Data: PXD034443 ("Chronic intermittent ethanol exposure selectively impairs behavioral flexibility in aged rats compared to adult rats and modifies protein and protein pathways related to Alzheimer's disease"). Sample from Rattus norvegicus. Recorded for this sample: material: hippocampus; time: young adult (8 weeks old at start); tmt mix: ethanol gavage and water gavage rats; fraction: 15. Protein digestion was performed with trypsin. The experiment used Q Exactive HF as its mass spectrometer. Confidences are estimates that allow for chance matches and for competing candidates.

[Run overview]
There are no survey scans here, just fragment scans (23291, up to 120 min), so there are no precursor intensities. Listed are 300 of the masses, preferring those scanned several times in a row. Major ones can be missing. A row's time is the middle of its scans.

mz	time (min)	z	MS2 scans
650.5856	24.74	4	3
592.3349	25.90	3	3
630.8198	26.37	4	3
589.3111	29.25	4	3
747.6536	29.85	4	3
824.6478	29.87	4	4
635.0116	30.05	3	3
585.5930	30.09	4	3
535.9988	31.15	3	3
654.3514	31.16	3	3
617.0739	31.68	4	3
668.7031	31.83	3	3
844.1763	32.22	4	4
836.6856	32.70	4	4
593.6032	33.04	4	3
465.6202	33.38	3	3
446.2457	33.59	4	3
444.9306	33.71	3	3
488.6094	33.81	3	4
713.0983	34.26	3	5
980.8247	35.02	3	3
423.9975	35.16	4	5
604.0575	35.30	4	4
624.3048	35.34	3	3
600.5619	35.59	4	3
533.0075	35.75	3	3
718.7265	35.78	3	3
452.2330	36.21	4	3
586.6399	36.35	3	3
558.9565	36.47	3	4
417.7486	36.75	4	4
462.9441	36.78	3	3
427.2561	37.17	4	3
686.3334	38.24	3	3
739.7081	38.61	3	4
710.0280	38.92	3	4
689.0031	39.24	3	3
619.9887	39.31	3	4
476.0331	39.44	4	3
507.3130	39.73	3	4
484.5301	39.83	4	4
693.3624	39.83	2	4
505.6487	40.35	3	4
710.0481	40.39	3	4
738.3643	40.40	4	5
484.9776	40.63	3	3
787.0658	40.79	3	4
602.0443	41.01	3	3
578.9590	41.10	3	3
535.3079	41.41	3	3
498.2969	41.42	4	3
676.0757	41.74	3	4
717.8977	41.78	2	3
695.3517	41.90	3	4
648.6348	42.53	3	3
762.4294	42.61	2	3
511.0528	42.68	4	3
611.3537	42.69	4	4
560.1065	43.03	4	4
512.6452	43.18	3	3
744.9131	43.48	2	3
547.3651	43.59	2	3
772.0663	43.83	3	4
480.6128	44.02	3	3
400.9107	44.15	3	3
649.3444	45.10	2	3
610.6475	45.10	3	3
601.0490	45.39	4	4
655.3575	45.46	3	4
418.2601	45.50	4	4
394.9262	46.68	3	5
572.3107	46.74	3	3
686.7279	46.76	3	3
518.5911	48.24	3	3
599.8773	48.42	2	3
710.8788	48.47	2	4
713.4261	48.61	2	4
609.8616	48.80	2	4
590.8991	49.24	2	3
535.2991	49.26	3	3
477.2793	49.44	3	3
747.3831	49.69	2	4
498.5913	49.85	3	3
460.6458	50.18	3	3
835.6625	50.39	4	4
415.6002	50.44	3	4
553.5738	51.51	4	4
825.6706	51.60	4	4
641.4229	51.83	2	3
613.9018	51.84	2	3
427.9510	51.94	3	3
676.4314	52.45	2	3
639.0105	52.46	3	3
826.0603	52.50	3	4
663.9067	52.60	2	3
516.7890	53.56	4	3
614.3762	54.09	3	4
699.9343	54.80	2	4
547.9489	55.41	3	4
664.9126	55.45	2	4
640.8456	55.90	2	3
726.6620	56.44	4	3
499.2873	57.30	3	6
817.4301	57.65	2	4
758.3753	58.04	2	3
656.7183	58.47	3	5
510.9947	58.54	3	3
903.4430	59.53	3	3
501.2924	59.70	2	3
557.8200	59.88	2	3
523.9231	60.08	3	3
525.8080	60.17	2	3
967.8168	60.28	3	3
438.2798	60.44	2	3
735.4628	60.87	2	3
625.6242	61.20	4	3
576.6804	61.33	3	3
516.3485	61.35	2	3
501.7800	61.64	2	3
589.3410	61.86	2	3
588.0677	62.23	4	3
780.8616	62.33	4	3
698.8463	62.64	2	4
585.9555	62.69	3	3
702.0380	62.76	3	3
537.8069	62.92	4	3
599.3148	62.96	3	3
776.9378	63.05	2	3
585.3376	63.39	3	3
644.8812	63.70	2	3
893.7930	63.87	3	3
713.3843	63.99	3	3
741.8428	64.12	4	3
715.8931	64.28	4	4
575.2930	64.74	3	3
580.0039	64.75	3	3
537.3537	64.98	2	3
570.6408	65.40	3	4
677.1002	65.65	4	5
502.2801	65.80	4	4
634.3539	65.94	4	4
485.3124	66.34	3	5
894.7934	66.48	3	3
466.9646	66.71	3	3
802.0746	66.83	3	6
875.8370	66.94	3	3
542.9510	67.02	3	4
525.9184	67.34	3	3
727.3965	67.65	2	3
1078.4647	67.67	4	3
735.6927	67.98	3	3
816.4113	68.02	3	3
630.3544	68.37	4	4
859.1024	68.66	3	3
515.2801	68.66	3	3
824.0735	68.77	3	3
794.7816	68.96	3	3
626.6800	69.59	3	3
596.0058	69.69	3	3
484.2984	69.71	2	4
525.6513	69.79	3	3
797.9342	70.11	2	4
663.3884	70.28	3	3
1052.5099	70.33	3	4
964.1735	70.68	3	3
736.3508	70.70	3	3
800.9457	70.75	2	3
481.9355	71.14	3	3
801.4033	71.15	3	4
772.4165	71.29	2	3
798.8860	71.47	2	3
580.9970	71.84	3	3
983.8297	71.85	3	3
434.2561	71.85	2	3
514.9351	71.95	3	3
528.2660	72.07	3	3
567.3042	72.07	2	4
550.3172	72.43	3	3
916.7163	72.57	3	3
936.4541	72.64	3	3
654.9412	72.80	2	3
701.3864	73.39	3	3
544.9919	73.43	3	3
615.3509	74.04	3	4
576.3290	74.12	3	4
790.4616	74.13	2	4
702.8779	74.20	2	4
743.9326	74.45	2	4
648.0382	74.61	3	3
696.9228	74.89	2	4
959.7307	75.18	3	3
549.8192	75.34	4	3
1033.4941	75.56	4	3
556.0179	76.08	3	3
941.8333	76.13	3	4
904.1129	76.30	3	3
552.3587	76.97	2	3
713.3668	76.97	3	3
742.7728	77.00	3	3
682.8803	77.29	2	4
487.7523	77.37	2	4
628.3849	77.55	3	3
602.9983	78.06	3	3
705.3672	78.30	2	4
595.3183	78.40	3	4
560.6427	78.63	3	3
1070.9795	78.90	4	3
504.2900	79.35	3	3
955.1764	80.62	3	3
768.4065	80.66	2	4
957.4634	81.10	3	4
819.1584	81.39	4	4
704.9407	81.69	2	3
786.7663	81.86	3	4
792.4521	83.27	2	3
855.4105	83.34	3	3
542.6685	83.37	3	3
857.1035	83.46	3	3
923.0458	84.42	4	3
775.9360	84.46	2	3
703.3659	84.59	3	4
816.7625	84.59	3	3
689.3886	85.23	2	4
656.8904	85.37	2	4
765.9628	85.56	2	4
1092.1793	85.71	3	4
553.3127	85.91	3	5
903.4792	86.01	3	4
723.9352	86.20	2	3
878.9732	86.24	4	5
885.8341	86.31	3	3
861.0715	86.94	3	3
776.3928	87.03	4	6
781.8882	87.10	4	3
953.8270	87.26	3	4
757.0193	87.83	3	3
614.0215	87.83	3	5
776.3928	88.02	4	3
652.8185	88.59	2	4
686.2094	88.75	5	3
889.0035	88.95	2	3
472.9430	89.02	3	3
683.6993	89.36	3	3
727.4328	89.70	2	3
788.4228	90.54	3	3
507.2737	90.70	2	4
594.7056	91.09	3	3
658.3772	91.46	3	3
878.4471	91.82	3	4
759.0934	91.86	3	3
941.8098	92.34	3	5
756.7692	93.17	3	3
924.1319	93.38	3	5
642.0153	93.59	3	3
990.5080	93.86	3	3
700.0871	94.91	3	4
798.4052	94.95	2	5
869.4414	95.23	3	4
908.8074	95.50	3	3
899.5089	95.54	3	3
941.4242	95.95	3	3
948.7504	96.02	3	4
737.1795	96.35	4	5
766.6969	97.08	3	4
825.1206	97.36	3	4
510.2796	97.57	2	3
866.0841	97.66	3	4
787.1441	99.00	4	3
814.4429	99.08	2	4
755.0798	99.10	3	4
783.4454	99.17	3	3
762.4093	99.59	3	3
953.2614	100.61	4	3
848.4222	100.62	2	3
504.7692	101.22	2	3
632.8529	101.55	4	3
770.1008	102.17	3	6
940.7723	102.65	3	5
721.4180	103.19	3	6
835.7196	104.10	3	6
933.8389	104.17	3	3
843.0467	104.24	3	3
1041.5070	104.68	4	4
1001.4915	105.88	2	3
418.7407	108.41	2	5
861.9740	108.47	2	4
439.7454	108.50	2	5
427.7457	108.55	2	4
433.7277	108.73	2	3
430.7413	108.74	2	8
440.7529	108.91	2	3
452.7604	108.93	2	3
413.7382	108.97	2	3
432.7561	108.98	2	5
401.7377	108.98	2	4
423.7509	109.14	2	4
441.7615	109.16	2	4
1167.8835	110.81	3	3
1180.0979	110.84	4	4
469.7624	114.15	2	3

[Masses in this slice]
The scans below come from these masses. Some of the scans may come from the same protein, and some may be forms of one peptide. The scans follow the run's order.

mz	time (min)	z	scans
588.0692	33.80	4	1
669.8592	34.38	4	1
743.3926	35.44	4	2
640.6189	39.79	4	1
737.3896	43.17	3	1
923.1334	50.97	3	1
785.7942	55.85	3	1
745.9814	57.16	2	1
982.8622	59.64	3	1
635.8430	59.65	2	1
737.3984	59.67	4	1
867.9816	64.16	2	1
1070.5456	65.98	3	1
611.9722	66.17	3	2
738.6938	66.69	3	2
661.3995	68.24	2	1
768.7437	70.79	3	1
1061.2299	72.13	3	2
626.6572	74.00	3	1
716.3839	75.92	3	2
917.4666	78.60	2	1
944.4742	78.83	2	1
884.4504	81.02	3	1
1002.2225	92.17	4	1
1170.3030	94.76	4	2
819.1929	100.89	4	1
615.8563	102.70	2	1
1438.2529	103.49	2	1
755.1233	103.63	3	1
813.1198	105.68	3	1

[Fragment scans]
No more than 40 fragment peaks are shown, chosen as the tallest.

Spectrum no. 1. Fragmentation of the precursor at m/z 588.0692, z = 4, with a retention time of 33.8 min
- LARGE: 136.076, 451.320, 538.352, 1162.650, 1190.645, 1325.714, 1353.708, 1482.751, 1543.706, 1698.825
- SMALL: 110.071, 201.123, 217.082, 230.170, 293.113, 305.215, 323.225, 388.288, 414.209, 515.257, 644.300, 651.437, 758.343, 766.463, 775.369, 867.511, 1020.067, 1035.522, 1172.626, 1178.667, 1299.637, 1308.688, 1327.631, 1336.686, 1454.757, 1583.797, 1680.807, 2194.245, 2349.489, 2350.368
Peaks accounted for:
- y1, 451.320
- y2, 538.352
- y3, 651.437
- y4, 766.463
- y5, 867.511
- b3, 414.209
- b4, 515.257
- b5, 644.300
- b6, 758.343
- b7, 1190.645
- b8, 1353.708
- b9, 1482.751
- b10, 1583.797
- b11, 1698.825
- b7-H2O, 1172.626
- b8-NH3, 1336.686
- b11-H2O, 1680.807
- a7, 1162.650
- a8, 1325.714
- a9, 1454.757
- int. LS, 201.123
- int. TD, 217.082
- int. YE, 293.113
- Imm-Y, 136.076
- intact tag, 305.215
First choice: RQETENK(tmtpro)YETDLSK(tmtpro)
Est. probability: 99%

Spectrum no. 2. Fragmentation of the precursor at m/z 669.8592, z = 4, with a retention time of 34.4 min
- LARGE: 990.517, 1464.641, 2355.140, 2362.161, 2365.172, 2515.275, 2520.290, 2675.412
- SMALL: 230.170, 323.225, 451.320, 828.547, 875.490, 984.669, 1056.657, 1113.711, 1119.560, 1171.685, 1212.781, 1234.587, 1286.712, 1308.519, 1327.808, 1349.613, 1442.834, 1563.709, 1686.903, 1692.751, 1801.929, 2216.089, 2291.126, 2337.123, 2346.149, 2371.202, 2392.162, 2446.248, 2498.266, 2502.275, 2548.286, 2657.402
Peaks accounted for:
- y1, 451.320
- y3, 984.669
- y4, 1113.711
- y5, 1212.781
- y6, 1327.808
- y7, 1442.834
- y9, 1686.903
- y10, 1801.929
- y14, 2216.089
- b5, 875.490
- b6, 990.517
- b7, 1119.560
- b8, 1234.587
- b9, 1349.613
- b10, 1464.641
- b11, 1563.709
- b12, 1692.751
First choice: (tmtpro)-RVAEDDEDDDVETK(tmtpro)K(tmtpro)
Est. probability: 99%

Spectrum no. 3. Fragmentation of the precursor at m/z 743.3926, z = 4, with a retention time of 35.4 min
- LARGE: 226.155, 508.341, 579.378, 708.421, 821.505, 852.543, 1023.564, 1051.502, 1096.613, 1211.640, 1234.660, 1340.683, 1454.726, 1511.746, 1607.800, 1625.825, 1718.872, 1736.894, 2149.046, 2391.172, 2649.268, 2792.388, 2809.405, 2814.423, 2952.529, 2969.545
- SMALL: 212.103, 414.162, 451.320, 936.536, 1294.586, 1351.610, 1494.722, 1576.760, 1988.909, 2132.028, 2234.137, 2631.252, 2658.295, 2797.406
Peaks accounted for:
- y1, 451.320
- y2, 508.341
- y3, 579.378
- y4, 708.421
- y5, 821.505
- y6, 936.536
- y7, 1023.564
- y9, 1234.660
- b10, 1736.894
- b10-H2O, 1718.872
- b14-H2O, 2132.028
- int. PNSD, 414.162
First choice: (tmtpro)-KDEDDENGPK(tmtpro)PNSDLEAGK(tmtpro)
Est. probability: 45%
Other contenders: K(tmtpro)DEDDENGPK(tmtpro)PNSDLEAGK(tmtpro) - 45%

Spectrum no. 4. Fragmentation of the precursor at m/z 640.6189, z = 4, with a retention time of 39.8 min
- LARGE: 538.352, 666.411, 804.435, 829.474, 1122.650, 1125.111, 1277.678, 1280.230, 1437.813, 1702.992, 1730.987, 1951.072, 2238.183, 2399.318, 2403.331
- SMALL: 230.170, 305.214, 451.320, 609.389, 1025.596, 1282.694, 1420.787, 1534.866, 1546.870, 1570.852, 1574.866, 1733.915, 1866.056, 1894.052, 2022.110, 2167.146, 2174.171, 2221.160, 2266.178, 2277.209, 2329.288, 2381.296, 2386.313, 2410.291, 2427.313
Peaks accounted for:
- y1, 451.320
- y2, 538.352
- y3, 609.389
- y4, 666.411
- y5, 829.474
- y7, 1025.596
- y8, 1122.650
- b4, 804.435
- b7, 1437.813
- b8, 1534.866
- b10, 1730.987
- b11, 1894.052
- b12, 1951.072
- b13, 2022.110
- b7-NH3, 1420.787
- a10, 1702.992
- a11, 1866.056
- precursor++, 1280.230
- intact tag, 305.214
First choice: (tmtpro)-MRPDNSK(tmtpro)PPVYGASK(tmtpro)
Est. probability: 99%

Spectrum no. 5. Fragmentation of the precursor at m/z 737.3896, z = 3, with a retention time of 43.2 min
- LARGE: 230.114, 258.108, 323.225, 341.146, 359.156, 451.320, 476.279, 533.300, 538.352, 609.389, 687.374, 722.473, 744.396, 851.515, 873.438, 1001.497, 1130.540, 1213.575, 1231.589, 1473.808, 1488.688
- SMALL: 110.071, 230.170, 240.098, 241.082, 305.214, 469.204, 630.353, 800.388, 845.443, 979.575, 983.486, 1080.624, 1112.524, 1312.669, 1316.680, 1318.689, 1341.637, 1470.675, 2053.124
Peaks accounted for:
- y1, 451.320
- y2, 538.352
- y3, 609.389
- y4, 722.473
- y5, 851.515
- y6, 979.575
- y7, 1080.624
- b3, 476.279
- b4, 533.300
- b5, 630.353
- b6, 687.374
- b7, 744.396
- b8, 873.438
- b9, 1001.497
- b10, 1130.540
- b11, 1231.589
- b13, 1488.688
- b9-H2O, 983.486
- b10-H2O, 1112.524
- b11-H2O, 1213.575
- b12-H2O, 1341.637
- b13-H2O, 1470.675
- a8, 845.443
- int. TQ, 230.114
- int. EQ-H2O, 240.098
- int. EQ, 258.108
- int. PGGE, 341.146
- int. QET, 359.156
- int. PGGEQ, 469.204
- intact tag, 305.214
First choice: (tmtpro)-GGGGPGGEQETQELASK(tmtpro)
Est. probability: 99%

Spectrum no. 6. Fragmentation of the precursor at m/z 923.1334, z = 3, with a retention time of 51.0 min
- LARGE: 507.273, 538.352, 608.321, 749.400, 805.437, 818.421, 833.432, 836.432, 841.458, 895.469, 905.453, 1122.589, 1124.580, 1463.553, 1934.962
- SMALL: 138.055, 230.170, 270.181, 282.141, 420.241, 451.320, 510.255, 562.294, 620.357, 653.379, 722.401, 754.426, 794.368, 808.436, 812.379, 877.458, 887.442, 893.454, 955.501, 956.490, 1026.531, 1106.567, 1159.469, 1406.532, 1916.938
Peaks accounted for:
- y1, 451.320
- y2, 538.352
- y3, 653.379
- y4, 754.426
- y5, 841.458
- y6, 955.501
- y7, 1026.531
- y8++, 562.294
- y16, 1934.962
- b2, 507.273
- b3, 608.321
- b5, 833.432
- y8-NH3, 1106.567
- y16-H2O, 1916.938
- a5, 805.437
- int. PPSLN(deam), 510.255
First choice: (tmtpro)-SDTPQPPSLN(deam)SSQPANSTDSK(tmtpro)
Est. probability: 45%
Other contenders: (tmtpro)-SDTPQPPSLNSSQPAN(deam)STDSK(tmtpro) - 35%

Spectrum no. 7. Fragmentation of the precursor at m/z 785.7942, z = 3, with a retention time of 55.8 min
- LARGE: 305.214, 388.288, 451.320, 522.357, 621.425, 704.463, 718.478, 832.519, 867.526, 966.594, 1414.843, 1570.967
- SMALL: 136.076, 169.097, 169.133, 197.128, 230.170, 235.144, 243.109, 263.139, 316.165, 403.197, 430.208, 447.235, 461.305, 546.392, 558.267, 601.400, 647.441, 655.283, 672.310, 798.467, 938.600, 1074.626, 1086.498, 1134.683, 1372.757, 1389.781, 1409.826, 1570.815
Peaks accounted for:
- y1, 451.320
- y2, 522.357
- y3, 621.425
- y4, 718.478
- y5, 832.519
- y7, 1074.626
- y10, 1389.781
- b2, 263.139
- b6, 966.594
- b8, 1134.683
- y10-NH3, 1372.757
- b4-H2O, 403.197
- a2, 235.144
- a6, 938.600
- int. PA, 169.097
- int. PV-CO, 169.133
- int. PV, 197.128
- int. NQ, 243.109
- int. PAF, 316.165
- int. PAFN, 430.208
- int. IK(tmtpro), 546.392
- int. PAFNQ, 558.267
- int. K(tmtpro)PA, 601.400
- int. TIK(tmtpro), 647.441
- int. PAFNQN, 672.310
- int. GTIK(tmtpro), 704.463
- Imm-Y, 136.076
- intact tag, 305.214
First choice: VYGTIK(tmtpro)PAFNQNPVAK(tmtpro)
Est. probability: 99%

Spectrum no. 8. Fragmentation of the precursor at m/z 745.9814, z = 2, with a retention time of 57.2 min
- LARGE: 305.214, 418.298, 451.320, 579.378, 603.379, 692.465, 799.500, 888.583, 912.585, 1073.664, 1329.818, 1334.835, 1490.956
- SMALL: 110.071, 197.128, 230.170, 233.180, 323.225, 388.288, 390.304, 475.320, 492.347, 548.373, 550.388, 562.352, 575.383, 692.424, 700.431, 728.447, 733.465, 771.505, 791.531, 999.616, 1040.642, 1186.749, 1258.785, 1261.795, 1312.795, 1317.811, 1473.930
Peaks accounted for:
- y1, 451.320
- y2, 579.378
- y3, 692.465
- y4, 791.531
- y5, 888.583
- y7, 1073.664
- b1, 418.298
- b2, 475.320
- b3, 603.379
- b4, 700.431
- b5, 799.500
- b6, 912.585
- b7, 1040.642
- y2-NH3, 562.352
- y6-NH3, 999.616
- a1, 390.304
- a3, 575.383
- a5, 771.505
- precursor, 1490.956
- int. PV, 197.128
- intact tag, 305.214
First choice: (tmtpro)-IGQPVIQK(tmtpro)
Est. probability: 99%

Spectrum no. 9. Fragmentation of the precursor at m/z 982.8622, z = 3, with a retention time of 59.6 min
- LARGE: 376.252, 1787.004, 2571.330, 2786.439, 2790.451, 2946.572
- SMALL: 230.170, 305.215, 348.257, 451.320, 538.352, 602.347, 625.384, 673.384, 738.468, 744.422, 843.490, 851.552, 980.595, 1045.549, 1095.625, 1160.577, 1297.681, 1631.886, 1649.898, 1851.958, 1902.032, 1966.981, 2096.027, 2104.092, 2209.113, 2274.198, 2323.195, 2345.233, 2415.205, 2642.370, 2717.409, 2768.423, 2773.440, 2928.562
Peaks accounted for:
- y1, 451.320
- y2, 538.352
- y3, 625.384
- y4, 738.468
- y5, 851.552
- y6, 980.595
- y7, 1095.625
- y9, 1297.681
- y11, 1787.004
- y12, 1902.032
- y14, 2104.092
- y16, 2274.198
- y17, 2345.233
- y19, 2571.330
- b1, 376.252
- b3, 602.347
- b4, 673.384
- b5, 744.422
- b6, 843.490
- b8, 1045.549
- b9, 1160.577
- b11, 1649.898
- b13, 1851.958
- b14, 1966.981
- b15, 2096.027
- b16, 2209.113
- b11-H2O, 1631.886
- a1, 348.257
- precursor, 2946.572
- intact tag, 305.215
First choice: (tmtpro)-APEAAVSDDGK(tmtpro)SDDELLSSK(tmtpro)
Est. probability: 99%

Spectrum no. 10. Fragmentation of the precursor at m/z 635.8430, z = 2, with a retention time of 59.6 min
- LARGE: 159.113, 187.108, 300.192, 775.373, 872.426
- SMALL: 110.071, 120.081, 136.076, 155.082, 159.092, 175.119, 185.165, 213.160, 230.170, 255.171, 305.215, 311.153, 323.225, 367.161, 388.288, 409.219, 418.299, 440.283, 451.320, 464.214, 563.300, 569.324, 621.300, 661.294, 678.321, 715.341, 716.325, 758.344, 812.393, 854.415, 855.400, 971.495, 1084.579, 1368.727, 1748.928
Peaks accounted for:
- y1, 175.119
- y3, 409.219
- y5, 621.300
- y6, 678.321
- y7, 775.373
- y8, 872.426
- y9, 971.495
- y10, 1084.579
- b2, 187.108
- b3, 300.192
- y6-NH3, 661.294
- y7-NH3, 758.344
- y8-H2O, 854.415
- y8-NH3, 855.400
- a2, 159.113
- int. PG, 155.082
- int. VL-CO, 185.165
- int. VL, 213.160
- int. PGPD, 367.161
- int. PPGPD, 464.214
- Imm-F, 120.081
First choice: SVLVPPGPDSFR
Est. probability: 99%

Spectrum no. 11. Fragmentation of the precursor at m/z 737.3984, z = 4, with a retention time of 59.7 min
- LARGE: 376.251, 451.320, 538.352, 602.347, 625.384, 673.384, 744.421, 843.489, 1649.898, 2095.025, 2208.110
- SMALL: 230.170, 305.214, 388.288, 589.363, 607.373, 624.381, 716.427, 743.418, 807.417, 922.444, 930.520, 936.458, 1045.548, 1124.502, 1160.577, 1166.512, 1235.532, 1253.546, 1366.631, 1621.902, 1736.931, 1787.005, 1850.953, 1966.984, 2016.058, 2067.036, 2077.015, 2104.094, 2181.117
Same neutral mass as scan 9, at another charge and at about the same time. Recurring here: that scan's b9, b11, b14, y1, y2, y3, y11 and y14.
Peaks accounted for:
- y1, 451.320
- y2, 538.352
- y3, 625.384
- y11, 1787.005
- y14, 2104.094
- b1, 376.251
- b3, 602.347
- b4, 673.384
- b5, 744.421
- b6, 843.489
- b7, 930.520
- b8, 1045.548
- b9, 1160.577
- b11, 1649.898
- b12, 1736.931
- b14, 1966.984
- y3-H2O, 607.373
- a5, 716.427
- a11, 1621.902
- intact tag, 305.214
First choice: (tmtpro)-APEAAVSDDGK(tmtpro)SDDELLSSK(tmtpro)
Est. probability: 99%

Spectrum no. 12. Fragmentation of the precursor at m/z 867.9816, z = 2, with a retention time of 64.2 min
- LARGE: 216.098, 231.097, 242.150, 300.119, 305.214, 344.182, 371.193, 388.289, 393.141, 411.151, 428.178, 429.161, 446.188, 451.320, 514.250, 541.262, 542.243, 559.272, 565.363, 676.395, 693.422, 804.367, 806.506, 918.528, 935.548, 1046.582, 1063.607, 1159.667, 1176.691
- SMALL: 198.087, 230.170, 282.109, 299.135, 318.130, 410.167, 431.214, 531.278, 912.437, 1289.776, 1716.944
Peaks accounted for:
- y1, 451.320
- y2, 565.363
- y3, 693.422
- y4, 806.506
- y5, 935.548
- y6, 1063.607
- y7, 1176.691
- y8, 1289.776
- b2, 216.098
- b4, 446.188
- b5, 559.272
- y3-NH3, 676.395
- y5-NH3, 918.528
- y6-NH3, 1046.582
- y7-NH3, 1159.667
- b2-H2O, 198.087
- b3-H2O, 299.135
- b3-NH3, 300.119
- b4-H2O, 428.178
- b4-NH3, 429.161
- b5-H2O, 541.262
- b5-NH3, 542.243
- b8-NH3, 912.437
- a5, 531.278
- int. TE, 231.097
- int. LQ, 242.150
- int. STE, 318.130
- int. TEI, 344.182
- int. LQE, 371.193
- int. STEI, 431.214
- intact tag, 305.214
First choice: QSTEILQELQNK(tmtpro)
Est. probability: 99%

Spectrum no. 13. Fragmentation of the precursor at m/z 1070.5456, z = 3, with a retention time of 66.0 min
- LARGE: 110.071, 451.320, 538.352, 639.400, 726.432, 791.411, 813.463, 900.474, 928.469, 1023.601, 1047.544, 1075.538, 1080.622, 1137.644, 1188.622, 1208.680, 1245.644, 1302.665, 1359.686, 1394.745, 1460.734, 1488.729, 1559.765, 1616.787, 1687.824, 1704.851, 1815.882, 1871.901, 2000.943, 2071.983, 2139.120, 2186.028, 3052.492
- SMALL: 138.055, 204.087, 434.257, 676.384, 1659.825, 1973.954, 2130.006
Peaks accounted for:
- y1, 451.320
- y2, 538.352
- y3, 639.400
- y4, 726.432
- y5, 813.463
- y7, 1023.601
- y8, 1080.622
- y9, 1137.644
- y10, 1208.680
- y12, 1394.745
- b1, 434.257
- b3, 676.384
- b4, 791.411
- b5, 928.469
- b6, 1075.538
- b7, 1188.622
- b8, 1245.644
- b9, 1302.665
- b10, 1359.686
- b11, 1488.729
- b12, 1559.765
- b13, 1616.787
- b14, 1687.824
- b15, 1815.882
- b19, 2130.006
- a5, 900.474
- a6, 1047.544
- a11, 1460.734
- a14, 1659.825
- Imm-H, 110.071
First choice: (tmtpro)-ELEN(deam)HFLGGGEAGAQGEAGGPLSSTSK(tmtpro)
Est. probability: 99%

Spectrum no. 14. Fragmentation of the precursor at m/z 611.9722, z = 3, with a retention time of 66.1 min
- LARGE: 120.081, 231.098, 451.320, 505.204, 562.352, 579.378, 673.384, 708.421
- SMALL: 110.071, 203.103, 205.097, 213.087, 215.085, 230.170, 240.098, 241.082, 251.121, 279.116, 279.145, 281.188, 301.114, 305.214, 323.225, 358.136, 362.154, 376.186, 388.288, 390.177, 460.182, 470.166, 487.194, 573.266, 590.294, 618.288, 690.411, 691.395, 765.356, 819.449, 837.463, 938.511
Peaks accounted for:
- y1, 451.320
- y2, 579.378
- y3, 708.421
- y4, 837.463
- y5, 938.511
- b2, 205.097
- b4, 390.177
- b5, 505.204
- b6, 618.288
- b7, 765.356
- y2-NH3, 562.352
- y3-H2O, 690.411
- y3-NH3, 691.395
- y4-H2O, 819.449
- b5-H2O, 487.194
- a6, 590.294
- int. TE-CO, 203.103
- int. TE-H2O, 213.087
- int. TE, 231.098
- int. FM-CO, 251.121
- int. FM, 279.116
- int. GQD, 301.114
- int. GGQD, 358.136
- int. DIF, 376.186
- Imm-F, 120.081
- intact tag, 305.214
First choice: FGGQDIFMTEEQK(tmtpro)
Est. probability: 99%

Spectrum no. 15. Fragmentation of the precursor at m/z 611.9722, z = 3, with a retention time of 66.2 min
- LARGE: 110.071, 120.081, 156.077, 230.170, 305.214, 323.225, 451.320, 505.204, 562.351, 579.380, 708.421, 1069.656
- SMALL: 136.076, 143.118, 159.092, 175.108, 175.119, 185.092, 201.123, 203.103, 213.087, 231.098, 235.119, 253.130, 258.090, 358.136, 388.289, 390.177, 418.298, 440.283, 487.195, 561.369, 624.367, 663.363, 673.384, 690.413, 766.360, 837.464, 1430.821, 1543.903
The same precursor as scan 14 and at about the same time. The peaks in common include that scan's b4, b5, y1, y2, y3 and y4.
Peaks accounted for:
- y1, 451.320
- y2, 579.380
- y3, 708.421
- y4, 837.464
- b4, 390.177
- b5, 505.204
- y2-H2O, 561.369
- y2-NH3, 562.351
- y3-H2O, 690.413
- b5-H2O, 487.195
- int. TE-CO, 203.103
- int. TE-H2O, 213.087
- int. TE, 231.098
- int. GGQD, 358.136
- Imm-F, 120.081
- intact tag, 305.214
First choice: FGGQDIFMTEEQK(tmtpro)
Est. probability: 99%

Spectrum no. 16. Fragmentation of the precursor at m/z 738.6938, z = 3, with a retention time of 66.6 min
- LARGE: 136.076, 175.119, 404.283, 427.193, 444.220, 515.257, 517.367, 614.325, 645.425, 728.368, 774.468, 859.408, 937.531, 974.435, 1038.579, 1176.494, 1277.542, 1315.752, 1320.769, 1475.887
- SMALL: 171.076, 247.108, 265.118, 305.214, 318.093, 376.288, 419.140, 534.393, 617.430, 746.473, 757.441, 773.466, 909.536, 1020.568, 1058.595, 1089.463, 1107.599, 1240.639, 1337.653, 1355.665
Peaks accounted for:
- y1, 175.119
- y4, 444.220
- y5, 515.257
- y6, 614.325
- y7, 728.368
- y8, 859.408
- y9, 974.435
- y10, 1089.463
- y11, 1176.494
- y12, 1277.542
- b1, 404.283
- b2, 517.367
- b3, 645.425
- b4, 774.468
- b5, 937.531
- b6, 1038.579
- b8, 1240.639
- b9, 1355.665
- y4-NH3, 427.193
- b4-NH3, 757.441
- b6-H2O, 1020.568
- b7-H2O, 1107.599
- b9-H2O, 1337.653
- a1, 376.288
- a3, 617.430
- a4, 746.473
- a5, 909.536
- int. YT-H2O, 247.108
- int. YT, 265.118
- int. SDD, 318.093
- int. TSDD, 419.140
- Imm-Y, 136.076
- intact tag, 305.214
First choice: (tmtpro)-VLQEYTSDDMNVAPGDR
Est. probability: 99%

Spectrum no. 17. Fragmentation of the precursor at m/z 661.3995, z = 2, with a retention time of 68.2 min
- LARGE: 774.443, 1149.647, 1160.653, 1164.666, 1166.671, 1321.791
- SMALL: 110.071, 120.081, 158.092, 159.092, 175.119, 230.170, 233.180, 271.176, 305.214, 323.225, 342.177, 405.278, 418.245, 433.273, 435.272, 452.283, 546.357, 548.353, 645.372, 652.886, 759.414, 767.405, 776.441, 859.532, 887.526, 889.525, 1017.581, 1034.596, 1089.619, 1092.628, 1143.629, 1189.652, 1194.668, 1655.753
Peaks accounted for:
- y1, 175.119
- y3, 435.272
- y4, 548.353
- y6, 776.441
- y7, 889.525
- b1, 433.273
- b2, 546.357
- b4, 774.443
- b5, 887.526
- b6, 1034.596
- y1-NH3, 158.092
- y2-NH3, 271.176
- y3-NH3, 418.245
- y5-NH3, 645.372
- y6-NH3, 759.414
- a1, 405.278
- a5, 859.532
- precursor-NH3++, 652.886
- precursor, 1321.791
- Imm-F, 120.081
- intact tag, 305.214
First choice: (tmtpro)-QINNIFLR
Est. probability: 99%

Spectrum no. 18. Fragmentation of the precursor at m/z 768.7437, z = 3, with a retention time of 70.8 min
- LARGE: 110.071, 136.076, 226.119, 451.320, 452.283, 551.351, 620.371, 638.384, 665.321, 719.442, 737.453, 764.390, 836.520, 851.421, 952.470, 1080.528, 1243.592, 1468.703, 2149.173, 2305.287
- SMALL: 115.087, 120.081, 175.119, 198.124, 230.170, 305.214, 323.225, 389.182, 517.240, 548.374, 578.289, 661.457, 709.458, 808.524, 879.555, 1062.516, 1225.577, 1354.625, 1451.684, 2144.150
Peaks accounted for:
- y1, 175.119
- y6, 578.289
- y7, 665.321
- y8, 764.390
- y9, 851.421
- y10, 952.470
- y11, 1080.528
- y12, 1243.592
- y14, 1468.703
- b1, 452.283
- b2, 551.351
- b3, 638.384
- b4, 737.453
- b5, 836.520
- y11-H2O, 1062.516
- y12-H2O, 1225.577
- y13-NH3, 1354.625
- y14-NH3, 1451.684
- b3-H2O, 620.371
- b4-H2O, 719.442
- a4, 709.458
- a5, 808.524
- int. PQ-CO, 198.124
- int. PQ, 226.119
- int. PQY, 389.182
- int. PQYQ, 517.240
- Imm-F, 120.081
- Imm-Y, 136.076
- intact tag, 305.214
First choice: (tmtpro)-FVSVVPQYQTSVSSAGSTR
Est. probability: 99%

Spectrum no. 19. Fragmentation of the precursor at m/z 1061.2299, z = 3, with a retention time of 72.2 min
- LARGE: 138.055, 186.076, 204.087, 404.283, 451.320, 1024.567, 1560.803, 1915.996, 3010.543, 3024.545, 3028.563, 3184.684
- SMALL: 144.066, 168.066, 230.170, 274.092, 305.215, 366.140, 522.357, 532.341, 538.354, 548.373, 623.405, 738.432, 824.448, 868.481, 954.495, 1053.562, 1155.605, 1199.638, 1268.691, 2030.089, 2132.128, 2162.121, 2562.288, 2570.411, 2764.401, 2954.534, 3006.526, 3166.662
Peaks accounted for:
- y1, 451.320
- y2, 522.357
- y3, 623.405
- y4, 738.432
- b1, 404.283
- b2, 532.341
- b4, 824.448
- intact tag, 305.215
First choice: (tmtpro)-VQYEEVAEK(tmtpro)DDLMGVEDTAK(tmtpro)
Est. probability: 90%

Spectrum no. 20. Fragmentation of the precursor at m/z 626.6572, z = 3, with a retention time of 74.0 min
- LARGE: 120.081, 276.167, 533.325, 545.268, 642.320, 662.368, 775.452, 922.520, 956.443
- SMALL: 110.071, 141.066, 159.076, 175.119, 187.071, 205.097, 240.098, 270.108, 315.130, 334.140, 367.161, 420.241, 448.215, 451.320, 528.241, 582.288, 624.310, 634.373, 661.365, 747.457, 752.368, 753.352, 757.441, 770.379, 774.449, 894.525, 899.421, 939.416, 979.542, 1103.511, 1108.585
Peaks accounted for:
- y1, 175.119
- y2, 276.167
- y4, 448.215
- y5, 545.268
- y6, 642.320
- y7, 770.379
- y8, 899.421
- y9, 956.443
- y10, 1103.511
- b1, 420.241
- b2, 533.325
- b3, 662.368
- b4, 775.452
- b5, 922.520
- b6, 979.542
- b7, 1108.585
- y5-NH3, 528.241
- y6-H2O, 624.310
- y7-H2O, 752.368
- y7-NH3, 753.352
- y9-NH3, 939.416
- b4-H2O, 757.441
- a3, 634.373
- a4, 747.457
- a5, 894.525
- int. GE-CO, 159.076
- int. GE, 187.071
- int. FG, 205.097
- int. PGD, 270.108
- int. GEQ, 315.130
- int. FGE, 334.140
- int. PPGD, 367.161
- Imm-F, 120.081
First choice: (tmtpro)-DLELFGEQPPGDTR
Est. probability: 99%

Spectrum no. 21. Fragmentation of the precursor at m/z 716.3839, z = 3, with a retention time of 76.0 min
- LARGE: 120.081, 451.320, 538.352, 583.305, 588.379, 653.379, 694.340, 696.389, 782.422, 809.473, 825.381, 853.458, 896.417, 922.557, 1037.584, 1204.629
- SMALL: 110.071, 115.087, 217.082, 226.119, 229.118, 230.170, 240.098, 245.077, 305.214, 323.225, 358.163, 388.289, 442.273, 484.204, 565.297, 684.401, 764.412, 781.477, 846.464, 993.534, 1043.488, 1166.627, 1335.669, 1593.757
Peaks accounted for:
- y1, 451.320
- y2, 538.352
- y3, 653.379
- y4, 782.422
- y5, 853.458
- b2, 583.305
- b3, 696.389
- b4, 809.473
- b5, 922.557
- b6, 1037.584
- b7, 1166.627
- y4-H2O, 764.412
- b2-H2O, 565.297
- a4, 781.477
- int. DE-CO, 217.082
- int. DL, 229.118
- int. DE, 245.077
- int. LDE, 358.163
- intact tag, 305.214
First choice: (tmtpro)-YDLILDEQAEDSK(tmtpro)
Est. probability: 99%

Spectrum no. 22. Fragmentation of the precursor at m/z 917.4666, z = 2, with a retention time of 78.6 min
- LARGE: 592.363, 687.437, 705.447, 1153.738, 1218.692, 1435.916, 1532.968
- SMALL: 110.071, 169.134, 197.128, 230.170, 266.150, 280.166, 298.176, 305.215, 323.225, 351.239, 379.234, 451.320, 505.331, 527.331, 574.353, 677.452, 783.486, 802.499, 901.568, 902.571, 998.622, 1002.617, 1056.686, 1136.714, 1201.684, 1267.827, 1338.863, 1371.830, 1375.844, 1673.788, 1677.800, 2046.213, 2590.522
Peaks accounted for:
- y1, 451.320
- intact tag, 305.215
First choice: (tmtpro)-MDC(cam)VWSNWK(tmtpro)
Est. probability: 60%

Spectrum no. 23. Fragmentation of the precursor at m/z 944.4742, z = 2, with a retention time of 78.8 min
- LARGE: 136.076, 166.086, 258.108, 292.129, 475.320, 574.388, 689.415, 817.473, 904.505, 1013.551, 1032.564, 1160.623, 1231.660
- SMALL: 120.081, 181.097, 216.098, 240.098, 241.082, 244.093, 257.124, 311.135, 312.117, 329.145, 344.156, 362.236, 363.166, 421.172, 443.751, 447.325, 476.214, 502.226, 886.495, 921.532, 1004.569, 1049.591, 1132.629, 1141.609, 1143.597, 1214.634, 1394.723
Peaks accounted for:
- y1, 166.086
- b1, 362.236
- b2, 475.320
- b3, 574.388
- b4, 689.415
- b5, 817.473
- b6, 904.505
- b7, 1032.564
- b8, 1160.623
- b9, 1231.660
- b10, 1394.723
- y4-H2O, 476.214
- b6-H2O, 886.495
- b8-NH3, 1143.597
- b9-NH3, 1214.634
- a2, 447.325
- a7, 1004.569
- a8, 1132.629
- int. QS, 216.098
- int. QE-H2O, 240.098
- int. DQ, 244.093
- int. QQ, 257.124
- int. QE, 258.108
- int. YQ, 292.129
- int. QEA-H2O, 311.135
- int. QEA, 329.145
- int. QSQ, 344.156
- int. QAY, 363.166
- int. YQE, 421.172
- Imm-F, 120.081
- Imm-Y, 136.076
First choice: (tmtpro)-GIVDQSQQAYQEAF
Est. probability: 99%

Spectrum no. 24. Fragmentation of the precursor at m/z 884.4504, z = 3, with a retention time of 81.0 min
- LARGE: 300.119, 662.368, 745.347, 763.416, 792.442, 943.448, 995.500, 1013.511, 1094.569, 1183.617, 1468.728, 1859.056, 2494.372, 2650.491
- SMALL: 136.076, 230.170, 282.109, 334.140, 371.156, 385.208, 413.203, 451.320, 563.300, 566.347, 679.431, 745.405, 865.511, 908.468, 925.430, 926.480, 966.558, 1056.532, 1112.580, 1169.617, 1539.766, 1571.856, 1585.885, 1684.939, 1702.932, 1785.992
Peaks accounted for:
- y7, 745.347
- y9, 943.448
- y10, 1056.532
- y11, 1169.617
- y14, 1468.728
- y15, 1539.766
- y19++, 995.500
- b2, 563.300
- b3, 662.368
- b4, 763.416
- b5, 926.480
- b6, 1013.511
- b7, 1112.580
- b8, 1183.617
- y9-H2O, 925.430
- b4-H2O, 745.405
- b5-H2O, 908.468
- b7-H2O, 1094.569
- int. PSD-H2O, 282.109
- int. PSD, 300.119
- int. APSD, 371.156
- int. PSDL, 413.203
- Imm-Y, 136.076
First choice: (tmtpro)-EEVTYSVAPSDLLPTPGASEER
Est. probability: 99%

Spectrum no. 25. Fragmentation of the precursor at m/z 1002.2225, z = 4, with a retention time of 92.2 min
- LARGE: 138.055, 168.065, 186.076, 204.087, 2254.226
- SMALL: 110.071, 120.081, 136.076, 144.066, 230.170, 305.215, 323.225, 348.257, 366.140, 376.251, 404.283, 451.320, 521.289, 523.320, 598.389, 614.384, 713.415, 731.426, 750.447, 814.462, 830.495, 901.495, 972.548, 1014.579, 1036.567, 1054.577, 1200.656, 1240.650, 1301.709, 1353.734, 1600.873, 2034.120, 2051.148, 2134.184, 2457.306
Peaks accounted for:
- y1, 451.320
- y2, 598.389
- y3, 713.415
- y4, 814.462
- y5, 901.495
- y6, 1014.579
- y7, 1200.656
- y8, 1301.709
- b1, 376.251
- b2, 523.320
- b4, 750.447
- a1, 348.257
- HexNAc fragment, 138.055
- HexNAc fragment, 144.066
- HexNAc-2H2O, 168.065
- HexNAc-H2O, 186.076
- HexNAc, 204.087
- HexHexNAc, 366.140
- Y0, 2051.148
- Y1, 2254.226
- Y2, 2457.306
- Imm-F, 120.081
- intact tag, 305.215
First choice: (tmtpro)-AFNLTWISTDFK(tmtpro) with an N-glycan of about 1955 Da, composition not settled
Est. probability: 90%

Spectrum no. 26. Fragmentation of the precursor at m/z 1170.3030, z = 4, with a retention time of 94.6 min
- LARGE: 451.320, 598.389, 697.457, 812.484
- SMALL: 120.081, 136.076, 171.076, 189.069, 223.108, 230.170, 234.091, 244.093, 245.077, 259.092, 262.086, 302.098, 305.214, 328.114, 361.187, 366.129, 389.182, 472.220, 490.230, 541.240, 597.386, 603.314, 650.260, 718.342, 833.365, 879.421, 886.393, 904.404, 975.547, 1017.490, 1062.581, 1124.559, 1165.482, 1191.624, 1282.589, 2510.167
Peaks accounted for: no ion series assigned
First choice: unassigned

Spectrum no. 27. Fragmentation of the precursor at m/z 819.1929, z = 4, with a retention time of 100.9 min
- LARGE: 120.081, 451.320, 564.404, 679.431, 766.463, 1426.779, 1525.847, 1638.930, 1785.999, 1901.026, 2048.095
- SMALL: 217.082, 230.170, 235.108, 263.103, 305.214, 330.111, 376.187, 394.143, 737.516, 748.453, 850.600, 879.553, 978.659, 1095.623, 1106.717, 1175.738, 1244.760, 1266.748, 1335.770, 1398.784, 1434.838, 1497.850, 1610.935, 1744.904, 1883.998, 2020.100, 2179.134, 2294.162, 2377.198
Peaks accounted for:
- y1, 451.320
- y2, 564.404
- y3, 679.431
- y4, 766.463
- y5, 879.553
- y7, 1095.623
- b1, 737.516
- b2, 850.600
- b3, 978.659
- b4, 1106.717
- b5, 1266.748
- b6, 1426.779
- b7, 1525.847
- b8, 1638.930
- b9, 1785.999
- b10, 1901.026
- b11, 2048.095
- b12, 2179.134
- b13, 2294.162
- y4-H2O, 748.453
- b10-NH3, 1883.998
- b14-H2O, 2377.198
- a6, 1398.784
- a7, 1497.850
- a8, 1610.935
- a11, 2020.100
- int. DT, 217.082
- int. FD-CO, 235.108
- int. FD, 263.103
- int. IFD, 376.187
- int. DFM, 394.143
- Imm-F, 120.081
- intact tag, 305.214
First choice: (tmtpro)-K(tmtpro)LQQC(cam)C(cam)VIFDFMDTLSDLK(tmtpro)
Est. probability: 99%

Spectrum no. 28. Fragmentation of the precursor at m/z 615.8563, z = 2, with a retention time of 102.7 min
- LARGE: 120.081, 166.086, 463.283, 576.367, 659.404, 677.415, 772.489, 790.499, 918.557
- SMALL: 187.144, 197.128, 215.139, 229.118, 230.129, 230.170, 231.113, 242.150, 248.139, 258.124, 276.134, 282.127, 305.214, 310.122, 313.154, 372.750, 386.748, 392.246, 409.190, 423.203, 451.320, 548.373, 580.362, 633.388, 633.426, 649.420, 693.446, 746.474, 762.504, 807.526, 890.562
Peaks accounted for:
- y1, 166.086
- y2, 313.154
- b1, 392.246
- b2, 463.283
- b3, 576.367
- b4, 677.415
- b5, 790.499
- b6, 918.557
- y3-H2O, 423.203
- b4-H2O, 659.404
- b5-H2O, 772.489
- a3, 548.373
- a4, 649.420
- a5, 762.504
- a6, 890.562
- int. LT-CO, 187.144
- int. LT-H2O, 197.128
- int. LT, 215.139
- int. IQ, 242.150
- int. QF-CO, 248.139
- int. QF, 276.134
- Imm-F, 120.081
- intact tag, 305.214
First choice: (tmtpro)-SALTIQFF
Est. probability: 99%

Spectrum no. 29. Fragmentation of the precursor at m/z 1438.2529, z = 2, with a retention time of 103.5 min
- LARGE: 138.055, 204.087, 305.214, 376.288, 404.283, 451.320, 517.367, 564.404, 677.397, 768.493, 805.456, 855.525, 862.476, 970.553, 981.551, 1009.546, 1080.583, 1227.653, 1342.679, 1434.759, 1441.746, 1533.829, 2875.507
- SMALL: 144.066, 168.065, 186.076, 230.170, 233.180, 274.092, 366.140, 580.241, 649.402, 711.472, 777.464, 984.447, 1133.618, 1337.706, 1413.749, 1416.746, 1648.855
Peaks accounted for:
- y1, 451.320
- y2, 564.404
- y3, 711.472
- y4, 768.493
- y5, 855.525
- y6, 970.553
- y7, 1133.618
- y9, 1337.706
- y10, 1434.759
- y11, 1533.829
- y12, 1648.855
- b1, 404.283
- b2, 517.367
- b3, 677.397
- b4, 805.456
- b5, 862.476
- b6, 1009.546
- b7, 1080.583
- b8, 1227.653
- b9, 1342.679
- b10, 1441.746
- y10-H2O, 1416.746
- a1, 376.288
- a3, 649.402
- a4, 777.464
- a6, 981.551
- a10, 1413.749
- precursor, 2875.507
- int. PGFYD, 580.241
- intact tag, 305.214
First choice: (tmtpro)-VLC(cam)QGFAFDVPGFYDSGFLK(tmtpro)
Est. probability: 99%

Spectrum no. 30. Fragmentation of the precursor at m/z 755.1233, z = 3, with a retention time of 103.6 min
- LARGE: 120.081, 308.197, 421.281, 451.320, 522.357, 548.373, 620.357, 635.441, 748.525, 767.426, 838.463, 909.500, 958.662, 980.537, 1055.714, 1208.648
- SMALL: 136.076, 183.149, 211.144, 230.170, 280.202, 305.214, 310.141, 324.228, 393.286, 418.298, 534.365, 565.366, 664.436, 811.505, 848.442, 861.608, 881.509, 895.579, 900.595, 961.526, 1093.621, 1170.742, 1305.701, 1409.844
Peaks accounted for:
- y1, 451.320
- y2, 522.357
- y3, 635.441
- y4, 748.525
- y5, 861.608
- y6, 958.662
- y7, 1055.714
- y8, 1170.742
- b1, 418.298
- b3, 620.357
- b4, 767.426
- b5, 838.463
- b6, 909.500
- b7, 980.537
- b8, 1093.621
- b9, 1208.648
- b10, 1305.701
- a6, 881.509
- int. PL-CO, 183.149
- int. PL, 211.144
- int. PPL, 308.197
- int. DPP, 310.141
- int. PLL, 324.228
- int. PPLL, 421.281
- int. PPLLI, 534.365
- Imm-F, 120.081
- intact tag, 305.214
First choice: (tmtpro)-LSDFAAALDPPLLIAK(tmtpro)
Est. probability: 99%

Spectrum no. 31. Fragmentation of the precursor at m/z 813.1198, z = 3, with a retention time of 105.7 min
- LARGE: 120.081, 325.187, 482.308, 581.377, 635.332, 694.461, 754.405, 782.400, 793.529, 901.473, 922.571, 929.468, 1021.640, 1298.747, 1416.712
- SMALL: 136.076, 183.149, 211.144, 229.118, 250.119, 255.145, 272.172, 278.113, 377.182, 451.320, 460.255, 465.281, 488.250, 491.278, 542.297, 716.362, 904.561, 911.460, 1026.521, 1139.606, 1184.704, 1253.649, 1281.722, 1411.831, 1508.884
Peaks accounted for:
- y2, 272.172
- y4, 482.308
- y5, 581.377
- y6, 694.461
- y7, 793.529
- y8, 922.571
- y9, 1021.640
- y10, 1184.704
- y11, 1298.747
- y12, 1411.831
- y13, 1508.884
- b2, 491.278
- b4, 635.332
- b5, 782.400
- b6, 929.468
- b7, 1026.521
- b8, 1139.606
- b9, 1253.649
- b10, 1416.712
- y2-NH3, 255.145
- y4-NH3, 465.281
- y8-H2O, 904.561
- y11-NH3, 1281.722
- b6-H2O, 911.460
- a5, 754.405
- a6, 901.473
- int. PI-CO, 183.149
- int. PI, 211.144
- int. VE, 229.118
- int. NY-CO, 250.119
- int. NY, 278.113
- int. PIN, 325.187
- int. NYV, 377.182
- int. PINY, 488.250
- int. PINYVE, 716.362
- Imm-F, 120.081
- Imm-Y, 136.076
First choice: (tmtpro)-GESGFFPINYVEVIVPLPR
Est. probability: 99%

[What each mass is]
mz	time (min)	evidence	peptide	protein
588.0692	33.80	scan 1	RQETENK(tmtpro)YETDLSK(tmtpro)	Shank2
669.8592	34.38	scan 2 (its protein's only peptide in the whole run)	(tmtpro)-RVAEDDEDDDVETK(tmtpro)K(tmtpro)	Ptma (rests on one peptide)
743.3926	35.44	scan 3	(tmtpro)-KDEDDENGPK(tmtpro)PNSDLEAGK(tmtpro) (site uncertain)	Scn2a
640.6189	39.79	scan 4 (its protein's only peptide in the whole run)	(tmtpro)-MRPDNSK(tmtpro)PPVYGASK(tmtpro)	Fah (rests on one peptide)
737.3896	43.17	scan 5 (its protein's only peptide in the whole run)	(tmtpro)-GGGGPGGEQETQELASK(tmtpro)	Purb (rests on one peptide)
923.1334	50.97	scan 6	(tmtpro)-SDTPQPPSLN(deam)SSQPANSTDSK(tmtpro) (only a guess)	Shank2, if the peptide is right
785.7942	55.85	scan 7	VYGTIK(tmtpro)PAFNQNPVAK(tmtpro)	Shank2
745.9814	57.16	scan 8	(tmtpro)-IGQPVIQK(tmtpro)	F3
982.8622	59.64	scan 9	(tmtpro)-APEAAVSDDGK(tmtpro)SDDELLSSK(tmtpro)	Nav1
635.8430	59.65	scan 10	SVLVPPGPDSFR	Scn2a
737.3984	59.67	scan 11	(tmtpro)-APEAAVSDDGK(tmtpro)SDDELLSSK(tmtpro)	Nav1
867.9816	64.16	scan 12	QSTEILQELQNK(tmtpro)	Sh3gl3
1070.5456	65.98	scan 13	(tmtpro)-ELEN(deam)HFLGGGEAGAQGEAGGPLSSTSK(tmtpro)	Shank2
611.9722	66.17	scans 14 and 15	FGGQDIFMTEEQK(tmtpro)	Scn2a (or a close relative)
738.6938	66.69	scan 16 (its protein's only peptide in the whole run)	(tmtpro)-VLQEYTSDDMNVAPGDR	Arfgef2 (rests on one peptide)
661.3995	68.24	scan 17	(tmtpro)-QINNIFLR	Ppp2r5e
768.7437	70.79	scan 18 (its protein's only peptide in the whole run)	(tmtpro)-FVSVVPQYQTSVSSAGSTR	Rftn1 (rests on one peptide)
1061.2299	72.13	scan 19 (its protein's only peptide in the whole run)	(tmtpro)-VQYEEVAEK(tmtpro)DDLMGVEDTAK(tmtpro)	Vps52 (rests on one peptide)
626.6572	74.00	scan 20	(tmtpro)-DLELFGEQPPGDTR	Strada
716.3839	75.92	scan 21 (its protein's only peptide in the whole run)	(tmtpro)-YDLILDEQAEDSK(tmtpro)	Ppil4 (rests on one peptide)
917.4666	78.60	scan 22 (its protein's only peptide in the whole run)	(tmtpro)-MDC(cam)VWSNWK(tmtpro) (uncertain)	Rtn1, if the peptide is right (rests on one peptide)
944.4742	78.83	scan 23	(tmtpro)-GIVDQSQQAYQEAF	Ywhaz
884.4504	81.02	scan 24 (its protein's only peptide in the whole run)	(tmtpro)-EEVTYSVAPSDLLPTPGASEER	Sphkap (rests on one peptide)
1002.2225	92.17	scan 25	(tmtpro)-AFNLTWISTDFK(tmtpro), glycosylated (about 1955 Da of glycan, composition uncertain)	F3
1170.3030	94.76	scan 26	unlabelled	-
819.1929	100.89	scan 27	(tmtpro)-K(tmtpro)LQQC(cam)C(cam)VIFDFMDTLSDLK(tmtpro)	Ppp2r5e
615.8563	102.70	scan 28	(tmtpro)-SALTIQFF	Mras
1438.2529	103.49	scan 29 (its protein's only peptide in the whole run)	(tmtpro)-VLC(cam)QGFAFDVPGFYDSGFLK(tmtpro)	Nqo2 (rests on one peptide)
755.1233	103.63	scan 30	(tmtpro)-LSDFAAALDPPLLIAK(tmtpro)	Scn2a (or a close relative)
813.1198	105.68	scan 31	(tmtpro)-GESGFFPINYVEVIVPLPR	Sh3gl3

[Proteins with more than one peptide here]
- Scans 1, 7 and 13: 3 peptides of SH3 and multiple ankyrin repeat domains protein 2 (Shank2, Q9QX74). These scans cover residues 542-557, 777-803 and 900-913 of its 1474 residues. Scan 6 may belong here too.
- Scans 3, 10, 14, 15 and 30: 4 peptides of Sodium channel protein type 2 subunit alpha (Scn2a, P04775). These scans cover residues 4-15, 42-60, 1483-1495 and 1818-1833 of its 2005 residues. 2 of the peptides could also come from a close relative.
- Scans 8 and 25: 2 peptides of Tissue factor (F3, P42533). These scans cover residues 36-47 and 141-148 of its 295 residues.
- Scans 12 and 31: 2 peptides of Endophilin-A3 (Sh3gl3, O35180). These scans cover residues 228-239 and 329-347 of its 347 residues.
- Scans 17 and 27: 2 peptides of Serine/threonine-protein phosphatase 2A 56 kDa regulatory subunit (Ppp2r5e, A0ABK0LBC2). These scans cover residues 66-84 and 220-227 of its 496 residues.